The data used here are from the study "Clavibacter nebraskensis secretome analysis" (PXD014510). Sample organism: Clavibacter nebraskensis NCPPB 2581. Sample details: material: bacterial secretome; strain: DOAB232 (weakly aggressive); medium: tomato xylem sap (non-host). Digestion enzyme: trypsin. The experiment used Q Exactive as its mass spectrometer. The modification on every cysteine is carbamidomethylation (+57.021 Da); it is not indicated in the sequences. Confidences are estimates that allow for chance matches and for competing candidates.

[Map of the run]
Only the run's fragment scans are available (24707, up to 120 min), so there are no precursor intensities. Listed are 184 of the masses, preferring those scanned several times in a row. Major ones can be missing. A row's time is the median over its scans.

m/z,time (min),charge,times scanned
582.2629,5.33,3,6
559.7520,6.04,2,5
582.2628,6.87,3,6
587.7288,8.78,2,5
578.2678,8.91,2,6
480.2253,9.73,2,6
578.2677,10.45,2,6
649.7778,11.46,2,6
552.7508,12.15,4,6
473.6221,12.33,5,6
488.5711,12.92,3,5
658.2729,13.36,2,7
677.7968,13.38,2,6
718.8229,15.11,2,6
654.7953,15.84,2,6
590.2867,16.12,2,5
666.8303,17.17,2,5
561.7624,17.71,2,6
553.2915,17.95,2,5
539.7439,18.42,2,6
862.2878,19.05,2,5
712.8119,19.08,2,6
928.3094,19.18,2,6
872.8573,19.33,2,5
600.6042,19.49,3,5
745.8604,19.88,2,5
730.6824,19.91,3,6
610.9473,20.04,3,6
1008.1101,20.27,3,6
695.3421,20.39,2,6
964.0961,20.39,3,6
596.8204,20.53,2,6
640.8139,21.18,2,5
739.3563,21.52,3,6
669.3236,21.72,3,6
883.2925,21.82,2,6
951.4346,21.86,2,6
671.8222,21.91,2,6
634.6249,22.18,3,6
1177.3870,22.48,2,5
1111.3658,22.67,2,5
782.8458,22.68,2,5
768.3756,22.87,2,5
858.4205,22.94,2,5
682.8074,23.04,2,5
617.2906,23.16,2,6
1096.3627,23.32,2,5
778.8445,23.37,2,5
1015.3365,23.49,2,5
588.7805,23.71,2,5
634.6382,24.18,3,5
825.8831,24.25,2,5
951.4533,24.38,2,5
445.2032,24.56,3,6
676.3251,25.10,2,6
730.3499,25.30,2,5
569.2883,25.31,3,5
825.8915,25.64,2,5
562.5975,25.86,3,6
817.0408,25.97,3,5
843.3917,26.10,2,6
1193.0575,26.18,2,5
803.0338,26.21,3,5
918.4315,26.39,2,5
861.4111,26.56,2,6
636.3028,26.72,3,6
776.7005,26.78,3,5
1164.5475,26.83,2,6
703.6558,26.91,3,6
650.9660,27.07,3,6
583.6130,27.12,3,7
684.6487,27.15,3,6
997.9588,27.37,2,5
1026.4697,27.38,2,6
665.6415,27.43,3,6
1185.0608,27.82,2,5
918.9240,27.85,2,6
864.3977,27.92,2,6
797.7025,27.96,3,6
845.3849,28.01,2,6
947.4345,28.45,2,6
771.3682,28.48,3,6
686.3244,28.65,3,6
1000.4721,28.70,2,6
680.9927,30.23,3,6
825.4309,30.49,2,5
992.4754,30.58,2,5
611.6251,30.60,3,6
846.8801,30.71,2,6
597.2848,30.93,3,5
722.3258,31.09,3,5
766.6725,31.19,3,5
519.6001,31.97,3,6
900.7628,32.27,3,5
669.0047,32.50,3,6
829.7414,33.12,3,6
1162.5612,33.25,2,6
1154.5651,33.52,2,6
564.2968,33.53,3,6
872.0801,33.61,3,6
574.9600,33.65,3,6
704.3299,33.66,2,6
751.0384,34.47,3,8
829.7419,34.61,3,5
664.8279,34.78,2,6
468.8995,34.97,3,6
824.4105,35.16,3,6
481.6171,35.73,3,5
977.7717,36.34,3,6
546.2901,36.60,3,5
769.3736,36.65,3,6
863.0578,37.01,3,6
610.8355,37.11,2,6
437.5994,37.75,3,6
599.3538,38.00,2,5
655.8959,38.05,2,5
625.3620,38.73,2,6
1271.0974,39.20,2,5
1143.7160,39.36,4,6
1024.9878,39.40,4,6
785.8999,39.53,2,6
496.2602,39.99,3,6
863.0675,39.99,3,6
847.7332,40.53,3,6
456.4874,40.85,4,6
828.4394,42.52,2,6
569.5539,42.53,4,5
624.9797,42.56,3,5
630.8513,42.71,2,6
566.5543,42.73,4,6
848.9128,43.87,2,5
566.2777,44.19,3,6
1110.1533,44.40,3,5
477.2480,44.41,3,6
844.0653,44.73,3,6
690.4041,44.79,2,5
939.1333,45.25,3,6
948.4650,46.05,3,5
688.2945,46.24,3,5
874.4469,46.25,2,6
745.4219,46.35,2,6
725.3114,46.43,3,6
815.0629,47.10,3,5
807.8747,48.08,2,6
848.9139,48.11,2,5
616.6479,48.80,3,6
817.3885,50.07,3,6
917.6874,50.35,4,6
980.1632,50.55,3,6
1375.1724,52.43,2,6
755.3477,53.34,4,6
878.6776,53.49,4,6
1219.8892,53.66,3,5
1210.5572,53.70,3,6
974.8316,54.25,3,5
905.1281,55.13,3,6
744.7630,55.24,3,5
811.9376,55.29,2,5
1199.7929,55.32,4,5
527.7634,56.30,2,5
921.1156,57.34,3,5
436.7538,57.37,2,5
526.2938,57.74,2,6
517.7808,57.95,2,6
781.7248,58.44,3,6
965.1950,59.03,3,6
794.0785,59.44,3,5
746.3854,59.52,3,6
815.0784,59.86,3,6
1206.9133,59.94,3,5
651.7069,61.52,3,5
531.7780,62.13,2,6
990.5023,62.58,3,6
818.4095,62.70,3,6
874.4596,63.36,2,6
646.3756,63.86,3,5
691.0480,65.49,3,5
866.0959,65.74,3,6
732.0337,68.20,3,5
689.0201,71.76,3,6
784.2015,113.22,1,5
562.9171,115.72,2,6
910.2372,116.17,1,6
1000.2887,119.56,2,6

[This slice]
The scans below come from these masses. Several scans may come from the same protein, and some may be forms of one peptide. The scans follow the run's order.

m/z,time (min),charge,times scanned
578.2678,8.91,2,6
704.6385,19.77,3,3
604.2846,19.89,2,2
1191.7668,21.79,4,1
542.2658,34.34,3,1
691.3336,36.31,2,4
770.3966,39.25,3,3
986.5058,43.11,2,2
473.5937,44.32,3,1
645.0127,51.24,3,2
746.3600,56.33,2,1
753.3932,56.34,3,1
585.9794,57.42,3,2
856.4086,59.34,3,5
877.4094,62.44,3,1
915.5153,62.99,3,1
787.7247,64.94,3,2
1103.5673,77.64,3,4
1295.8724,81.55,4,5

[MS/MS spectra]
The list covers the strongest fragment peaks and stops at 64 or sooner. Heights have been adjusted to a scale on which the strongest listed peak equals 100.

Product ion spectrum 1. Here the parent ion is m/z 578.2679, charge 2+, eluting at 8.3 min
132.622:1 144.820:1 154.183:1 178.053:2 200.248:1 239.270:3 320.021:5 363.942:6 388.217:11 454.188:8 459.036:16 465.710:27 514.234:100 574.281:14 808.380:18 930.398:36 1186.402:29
Shortlist: no reliable match

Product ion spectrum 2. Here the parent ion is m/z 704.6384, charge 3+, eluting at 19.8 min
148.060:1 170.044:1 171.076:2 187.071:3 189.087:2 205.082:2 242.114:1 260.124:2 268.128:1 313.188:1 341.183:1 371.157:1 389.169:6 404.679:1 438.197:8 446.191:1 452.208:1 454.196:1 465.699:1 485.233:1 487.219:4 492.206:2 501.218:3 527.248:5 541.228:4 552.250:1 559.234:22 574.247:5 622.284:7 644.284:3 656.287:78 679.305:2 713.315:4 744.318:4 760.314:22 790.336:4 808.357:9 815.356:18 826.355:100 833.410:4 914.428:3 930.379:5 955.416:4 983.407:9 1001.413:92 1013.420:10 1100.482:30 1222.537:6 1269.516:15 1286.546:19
Shortlist: unassigned

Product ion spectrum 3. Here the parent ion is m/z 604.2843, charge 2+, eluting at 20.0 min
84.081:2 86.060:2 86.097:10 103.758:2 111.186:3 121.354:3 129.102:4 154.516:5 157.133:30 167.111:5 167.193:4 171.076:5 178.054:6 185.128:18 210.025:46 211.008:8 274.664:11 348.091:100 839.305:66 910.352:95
Shortlist:
- AIIACSDDGSAK (confidence 75%)
Source protein: Protein translocase subunit SecD (secD, A0AAI8ZIT8), if the peptide is right
Assignments: 839.305 is y8, 910.352 is y9, 185.128 is b2, 129.102 is y1-H2O, 157.133 is a2, 84.081 is Imm-K-NH3, 86.097 is Imm-L/I

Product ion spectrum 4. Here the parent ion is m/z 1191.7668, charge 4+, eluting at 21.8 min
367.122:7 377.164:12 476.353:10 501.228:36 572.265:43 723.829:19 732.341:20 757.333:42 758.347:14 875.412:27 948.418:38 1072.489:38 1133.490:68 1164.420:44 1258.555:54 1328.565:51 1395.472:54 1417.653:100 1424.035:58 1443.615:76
Shortlist: no reliable match

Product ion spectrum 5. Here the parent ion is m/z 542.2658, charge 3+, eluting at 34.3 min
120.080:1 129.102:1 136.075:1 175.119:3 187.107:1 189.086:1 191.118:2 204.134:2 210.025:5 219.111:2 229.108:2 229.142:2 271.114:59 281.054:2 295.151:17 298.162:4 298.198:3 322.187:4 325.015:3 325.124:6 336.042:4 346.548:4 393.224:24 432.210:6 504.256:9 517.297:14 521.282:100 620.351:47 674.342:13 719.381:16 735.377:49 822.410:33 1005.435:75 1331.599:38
Shortlist:
- DKSTLEESDVQAFR (confidence 99%)
Source protein: Hypothetical secreted protein (CMN_02378, A0AAI9ELA2)
Assignments: 175.119 is y1, 322.187 is y2, 393.224 is y3, 521.282 is y4, 620.351 is y5, 735.377 is y6, 822.410 is y7, 432.210 is b4, 1005.435 is b9, 504.256 is y4-NH3, 189.086 is internal-ST, 191.118 is internal-AF-CO, 219.111 is internal-AF, 120.080 is Imm-F

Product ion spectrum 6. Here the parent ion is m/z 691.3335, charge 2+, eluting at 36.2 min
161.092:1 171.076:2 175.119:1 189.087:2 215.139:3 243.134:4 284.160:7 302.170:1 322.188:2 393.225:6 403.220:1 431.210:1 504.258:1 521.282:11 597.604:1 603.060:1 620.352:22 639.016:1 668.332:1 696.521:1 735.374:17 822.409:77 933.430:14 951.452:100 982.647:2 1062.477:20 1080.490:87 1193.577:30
Relative to scan 5, this peptide measures about 243.12 Da lighter. Recurring here: that scan's y1, y2, y3, y4, y5, y6 and y7. Shifted by that mass: that scan's b4 to 189.087 (b2 here).
Shortlist:
- STLEESDVQAFR (confidence 99%)
Source protein: Hypothetical secreted protein (CMN_02378, A0AAI9ELA2)
Assignments: 175.119 is y1, 322.188 is y2, 393.225 is y3, 521.282 is y4, 620.352 is y5, 735.374 is y6, 822.409 is y7, 951.452 is y8, 1080.490 is y9, 1193.577 is y10, 189.087 is b2, 302.170 is b3, 431.210 is b4, 504.258 is y4-NH3, 1062.477 is y9-H2O, 171.076 is b2-H2O, 284.160 is b3-H2O, 161.092 is a2, 403.220 is a4, 215.139 is internal-TL, 243.134 is internal-LE

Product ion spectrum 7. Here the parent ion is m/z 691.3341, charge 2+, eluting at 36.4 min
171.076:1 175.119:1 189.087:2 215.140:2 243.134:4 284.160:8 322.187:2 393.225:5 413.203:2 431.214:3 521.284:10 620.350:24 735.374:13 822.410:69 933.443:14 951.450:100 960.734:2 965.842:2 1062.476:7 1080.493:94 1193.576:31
Same precursor as scan 6 and at about the same time. Recurring here: that scan's y3, y4, y5, y6, y7, y8, y9 and y10.
Shortlist:
- STLEESDVQAFR (confidence 99%)
Source protein: Hypothetical secreted protein (CMN_02378, A0AAI9ELA2)
Assignments: 175.119 is y1, 322.187 is y2, 393.225 is y3, 521.284 is y4, 620.350 is y5, 735.374 is y6, 822.410 is y7, 951.450 is y8, 1080.493 is y9, 1193.576 is y10, 189.087 is b2, 431.214 is b4, 933.443 is y8-H2O, 1062.476 is y9-H2O, 171.076 is b2-H2O, 284.160 is b3-H2O, 413.203 is b4-H2O, 215.140 is internal-TL, 243.134 is internal-LE

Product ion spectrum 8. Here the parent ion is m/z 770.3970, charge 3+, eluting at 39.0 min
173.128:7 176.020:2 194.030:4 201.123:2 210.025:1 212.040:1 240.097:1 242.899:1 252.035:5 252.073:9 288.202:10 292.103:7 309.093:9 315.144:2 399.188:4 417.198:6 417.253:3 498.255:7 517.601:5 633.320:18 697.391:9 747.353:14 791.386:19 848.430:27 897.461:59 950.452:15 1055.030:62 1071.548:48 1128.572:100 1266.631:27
Shortlist:
- TVDTVVLSTQHGPQVSQEDLR (confidence 90%)
Source protein: S-adenosylmethionine synthase (metK, A0AAI9EKP7)
Assignments: 288.202 is y2, 747.353 is y6, 1071.548 is y9, 1128.572 is y10, 633.320 is y11^2+, 791.386 is y14^2+, 897.461 is y16^2+, 1055.030 is y19^2+, 201.123 is b2, 417.198 is b4, 399.188 is b4-H2O, 498.255 is b5-H2O, 173.128 is a2

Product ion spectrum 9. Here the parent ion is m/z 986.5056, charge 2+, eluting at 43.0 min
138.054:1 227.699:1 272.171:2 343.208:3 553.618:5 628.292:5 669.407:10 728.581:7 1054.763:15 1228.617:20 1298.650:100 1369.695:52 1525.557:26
Shortlist:
- VSEVSTAADQSLDAAALAPR (confidence 90%)
Source protein: Conserved membrane protein (CMN_01367, A0AAI9EJ00)
Assignments: 272.171 is y2, 343.208 is y3, 669.407 is y7, 1298.650 is y13, 1369.695 is y14

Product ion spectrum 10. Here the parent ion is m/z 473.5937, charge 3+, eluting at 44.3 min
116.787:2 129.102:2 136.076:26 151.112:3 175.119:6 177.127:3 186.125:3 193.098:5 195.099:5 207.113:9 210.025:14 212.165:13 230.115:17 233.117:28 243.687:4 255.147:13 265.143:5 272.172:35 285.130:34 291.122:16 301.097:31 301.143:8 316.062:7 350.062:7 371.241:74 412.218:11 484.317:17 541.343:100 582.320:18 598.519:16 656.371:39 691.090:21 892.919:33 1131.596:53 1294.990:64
Shortlist:
- TQVTIGYDGLVPR (confidence 99%)
Source protein: S-adenosylmethionine synthase (metK, A0AAI9EKP7)
Assignments: 175.119 is y1, 272.172 is y2, 371.241 is y3, 186.125 is y3^2+, 484.317 is y4, 541.343 is y5, 656.371 is y6, 230.115 is b2, 255.147 is y2-NH3, 412.218 is b4-H2O, 582.320 is b6-H2O, 136.076 is Imm-Y

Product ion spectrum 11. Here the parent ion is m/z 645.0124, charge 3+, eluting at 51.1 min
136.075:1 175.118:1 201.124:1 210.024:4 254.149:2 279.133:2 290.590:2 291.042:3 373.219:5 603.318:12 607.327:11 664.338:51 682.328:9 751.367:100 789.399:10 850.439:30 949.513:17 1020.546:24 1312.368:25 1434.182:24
Shortlist:
- LSAAMPGATLAVVSGYAPTR (confidence 90%)
Source protein: Xaa-Pro aminopeptidase (pepP1, A0AAI8ZGV3)
Assignments: 175.118 is y1, 373.219 is y3, 607.327 is y5, 664.338 is y6, 751.367 is y7, 850.439 is y8, 949.513 is y9, 1020.546 is y10, 201.124 is b2, 254.149 is b3-H2O, 136.075 is Imm-Y

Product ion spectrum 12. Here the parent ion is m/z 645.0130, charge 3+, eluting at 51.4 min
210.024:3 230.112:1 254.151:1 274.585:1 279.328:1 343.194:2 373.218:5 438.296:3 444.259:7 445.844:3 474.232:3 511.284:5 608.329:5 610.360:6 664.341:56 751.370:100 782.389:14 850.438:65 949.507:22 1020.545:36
The same precursor as scan 11 and at about the same time. Recurring here: scan 11's y3, y6, y7, y8, y9 and y10.
Shortlist:
- LSAAMPGATLAVVSGYAPTR (confidence 90%)
Source protein: Xaa-Pro aminopeptidase (pepP1, A0AAI8ZGV3)
Assignments: 373.218 is y3, 444.259 is y4, 664.341 is y6, 751.370 is y7, 850.438 is y8, 949.507 is y9, 1020.545 is y10, 343.194 is b4, 474.232 is b5, 254.151 is b3-H2O, 782.389 is b9-H2O, 230.112 is internal-SAA, 511.284 is internal-PGATLA

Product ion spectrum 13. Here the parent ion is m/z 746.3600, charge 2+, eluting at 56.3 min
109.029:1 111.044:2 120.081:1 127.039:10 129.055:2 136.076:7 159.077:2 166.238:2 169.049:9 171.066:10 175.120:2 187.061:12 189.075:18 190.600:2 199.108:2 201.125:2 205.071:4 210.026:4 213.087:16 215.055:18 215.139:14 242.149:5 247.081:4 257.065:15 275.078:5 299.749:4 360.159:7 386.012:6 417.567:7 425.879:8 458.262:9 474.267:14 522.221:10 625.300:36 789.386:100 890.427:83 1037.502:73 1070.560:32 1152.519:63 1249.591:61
Shortlist:
- ELPDFTWEALDR (confidence 99%)
Source protein: S-adenosylmethionine synthase (metK, A0AAI9EKP7)
Assignments: 175.120 is y1, 474.267 is y4, 789.386 is y6, 890.427 is y7, 1037.502 is y8, 1152.519 is y9, 1249.591 is y10, 625.300 is y10^2+, 215.139 is a2, 213.087 is internal-PD, 120.081 is Imm-F

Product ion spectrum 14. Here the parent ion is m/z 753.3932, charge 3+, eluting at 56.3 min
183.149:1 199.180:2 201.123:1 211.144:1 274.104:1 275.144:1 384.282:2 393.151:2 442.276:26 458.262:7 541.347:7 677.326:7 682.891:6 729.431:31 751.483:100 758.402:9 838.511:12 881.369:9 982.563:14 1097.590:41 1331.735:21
Shortlist:
- GQDGDLYLVTVDGSSPIVPLGR (confidence 90%)
Source protein: Hypothetical secreted protein (CMN_02286, A0AAI8ZJT0)
Assignments: 442.276 is y4, 541.347 is y5, 751.483 is y7, 838.511 is y8, 982.563 is y10, 1097.590 is y11, 183.149 is internal-PI-CO, 201.123 is internal-VT, 211.144 is internal-PI

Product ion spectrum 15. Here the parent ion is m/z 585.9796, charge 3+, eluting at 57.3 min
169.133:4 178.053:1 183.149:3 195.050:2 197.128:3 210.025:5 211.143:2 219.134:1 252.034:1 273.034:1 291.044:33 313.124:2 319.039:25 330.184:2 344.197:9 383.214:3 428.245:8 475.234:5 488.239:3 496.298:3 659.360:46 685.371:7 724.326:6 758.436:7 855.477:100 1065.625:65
Shortlist:
- DTPVFMPLPVYLAHR (confidence 90%)
Source protein: S-adenosylmethionine synthase (metK, A0AAI9EKP7)
Assignments: 383.214 is y3, 496.298 is y4, 659.360 is y5, 330.184 is y5^2+, 758.436 is y6, 855.477 is y7, 428.245 is y7^2+, 1065.625 is y9, 169.133 is internal-PV-CO, 183.149 is internal-PL-CO, 197.128 is internal-PV, 211.143 is internal-PL, 344.197 is internal-PVF, 475.234 is internal-PVFM, 685.371 is internal-PVFMPL

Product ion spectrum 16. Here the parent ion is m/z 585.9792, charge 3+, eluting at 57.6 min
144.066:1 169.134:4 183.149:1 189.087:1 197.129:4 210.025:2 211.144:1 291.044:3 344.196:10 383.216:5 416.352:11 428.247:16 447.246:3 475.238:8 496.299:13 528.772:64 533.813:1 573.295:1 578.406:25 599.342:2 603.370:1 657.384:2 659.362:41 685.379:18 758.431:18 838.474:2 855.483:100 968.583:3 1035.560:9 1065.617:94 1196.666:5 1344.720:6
The same precursor as scan 15 and at about the same time. Recurring here: scan 15's y3, y4, y5, y6, y7, y7^2+ and y9.
Shortlist:
- DTPVFMPLPVYLAHR (confidence 99%)
Source protein: S-adenosylmethionine synthase (metK, A0AAI9EKP7)
Assignments: 383.216 is y3, 496.299 is y4, 659.362 is y5, 758.431 is y6, 855.483 is y7, 428.247 is y7^2+, 1065.617 is y9, 1196.666 is y10, 189.087 is a2, 169.134 is internal-PV-CO, 183.149 is internal-PL-CO, 197.129 is internal-PV, 211.144 is internal-PL, 344.196 is internal-PVF, 475.238 is internal-PVFM, 685.379 is internal-PVFMPL

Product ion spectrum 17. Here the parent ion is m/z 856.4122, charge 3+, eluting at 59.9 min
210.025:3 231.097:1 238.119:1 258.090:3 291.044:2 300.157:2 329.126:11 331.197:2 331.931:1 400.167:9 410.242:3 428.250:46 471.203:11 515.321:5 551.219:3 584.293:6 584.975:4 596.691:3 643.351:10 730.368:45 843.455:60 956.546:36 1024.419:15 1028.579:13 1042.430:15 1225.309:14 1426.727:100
Shortlist: unknown

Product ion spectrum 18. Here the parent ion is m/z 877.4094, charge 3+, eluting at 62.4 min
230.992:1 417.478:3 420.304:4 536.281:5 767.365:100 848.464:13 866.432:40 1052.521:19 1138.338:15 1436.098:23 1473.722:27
Shortlist:
- GDGEVFAAYGPASDVAAWVGSSPYTR (confidence 60%)
Source protein: Conserved membrane protein (CMN_01367, A0AAI9EJ00), if the peptide is right
Assignments: 536.281 is y4, 767.365 is y7, 866.432 is y8, 1052.521 is y9

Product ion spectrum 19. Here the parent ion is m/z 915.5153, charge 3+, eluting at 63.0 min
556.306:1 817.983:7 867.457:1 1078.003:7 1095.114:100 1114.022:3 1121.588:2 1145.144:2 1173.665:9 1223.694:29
Shortlist:
- AGAVTGVPSALADVPRDPVLVATLGELR (confidence 60%)
Source protein: Xaa-Pro aminopeptidase (pepP1, A0AAI8ZGV3), if the peptide is right
Assignments: 817.983 is y15^2+, 1095.114 is y21^2+, 1223.694 is y24^2+, 556.306 is b7

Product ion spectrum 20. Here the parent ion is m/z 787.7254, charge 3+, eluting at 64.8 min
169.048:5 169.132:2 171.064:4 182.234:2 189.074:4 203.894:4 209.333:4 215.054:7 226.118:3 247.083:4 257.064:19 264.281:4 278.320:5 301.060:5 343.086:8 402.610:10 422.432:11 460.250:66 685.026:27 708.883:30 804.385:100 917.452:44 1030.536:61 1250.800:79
Shortlist:
- ICDQISDSILDALLTQDPTSR (confidence 60%)
Source protein: S-adenosylmethionine synthase (metK, A0AAI9EKP7), if the peptide is right
Assignments: 460.250 is y4, 804.385 is y7, 917.452 is y8, 1030.536 is y9

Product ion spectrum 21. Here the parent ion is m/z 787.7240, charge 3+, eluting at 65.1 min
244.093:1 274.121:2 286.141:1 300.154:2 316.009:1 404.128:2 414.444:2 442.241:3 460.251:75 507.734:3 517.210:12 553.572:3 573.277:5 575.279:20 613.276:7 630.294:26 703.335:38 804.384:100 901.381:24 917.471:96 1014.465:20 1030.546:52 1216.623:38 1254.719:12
Shortlist:
- ICDQISDSILDALLTQDPTSR (confidence 99%)
Source protein: S-adenosylmethionine synthase (metK, A0AAI9EKP7)
Assignments: 460.251 is y4, 575.279 is y5, 703.335 is y6, 804.384 is y7, 917.471 is y8, 1030.546 is y9, 1216.623 is y11, 274.121 is b2, 517.210 is b4, 630.294 is b5, 442.241 is y4-H2O, 613.276 is b5-NH3, 901.381 is b8-H2O, 1014.465 is b9-H2O, 244.093 is internal-DQ, 286.141 is internal-PTS, 300.154 is internal-LDA

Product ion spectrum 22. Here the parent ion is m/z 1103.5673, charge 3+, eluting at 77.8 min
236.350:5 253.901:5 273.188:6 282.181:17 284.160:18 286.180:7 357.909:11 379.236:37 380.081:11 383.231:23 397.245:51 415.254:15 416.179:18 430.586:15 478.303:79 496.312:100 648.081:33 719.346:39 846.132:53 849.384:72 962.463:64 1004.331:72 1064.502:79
Shortlist: not identified

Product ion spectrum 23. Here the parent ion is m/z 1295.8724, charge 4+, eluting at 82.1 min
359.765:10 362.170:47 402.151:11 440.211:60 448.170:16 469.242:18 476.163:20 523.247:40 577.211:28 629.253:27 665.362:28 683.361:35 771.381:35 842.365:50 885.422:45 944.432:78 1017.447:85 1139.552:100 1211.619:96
Shortlist: unknown

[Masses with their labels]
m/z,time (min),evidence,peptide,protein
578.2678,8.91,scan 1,unknown,-
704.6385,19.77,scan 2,unknown,-
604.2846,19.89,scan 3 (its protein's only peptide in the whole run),AIIACSDDGSAK (uncertain),"secD, if the peptide is right (rests on one peptide)"
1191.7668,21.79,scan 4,unknown,-
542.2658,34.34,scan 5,DKSTLEESDVQAFR,Hypothetical secreted protein (A0AAI9ELA2)
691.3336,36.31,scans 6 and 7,STLEESDVQAFR,Hypothetical secreted protein (A0AAI9ELA2)
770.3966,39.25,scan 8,TVDTVVLSTQHGPQVSQEDLR,metK
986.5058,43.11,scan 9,VSEVSTAADQSLDAAALAPR,Conserved membrane protein (A0AAI9EJ00)
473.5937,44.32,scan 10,TQVTIGYDGLVPR,metK
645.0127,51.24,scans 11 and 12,LSAAMPGATLAVVSGYAPTR,pepP1
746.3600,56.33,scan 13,ELPDFTWEALDR,metK
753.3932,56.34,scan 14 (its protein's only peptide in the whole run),GQDGDLYLVTVDGSSPIVPLGR,Hypothetical secreted protein (A0AAI8ZJT0) (rests on one peptide)
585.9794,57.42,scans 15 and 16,DTPVFMPLPVYLAHR,metK
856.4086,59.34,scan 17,unknown,-
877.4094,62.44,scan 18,GDGEVFAAYGPASDVAAWVGSSPYTR (uncertain),"Conserved membrane protein (A0AAI9EJ00), if the peptide is right"
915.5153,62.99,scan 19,AGAVTGVPSALADVPRDPVLVATLGELR (uncertain),"pepP1, if the peptide is right"
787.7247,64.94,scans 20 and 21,ICDQISDSILDALLTQDPTSR,metK
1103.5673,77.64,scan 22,unknown,-
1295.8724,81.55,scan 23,unknown,-

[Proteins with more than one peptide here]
- Scans 5, 6 and 7: 2 peptides of Hypothetical secreted protein (CMN_02378, A0AAI9ELA2). These scans cover residues 92-105 of its 157 residues.
- Scans 8, 10, 13, 15, 16 and 21: 5 peptides of S-adenosylmethionine synthase (metK, A0AAI9EKP7). These scans cover residues 20-40, 142-156, 179-212 and 382-393 of its 403 residues. Scan 20 may belong here too.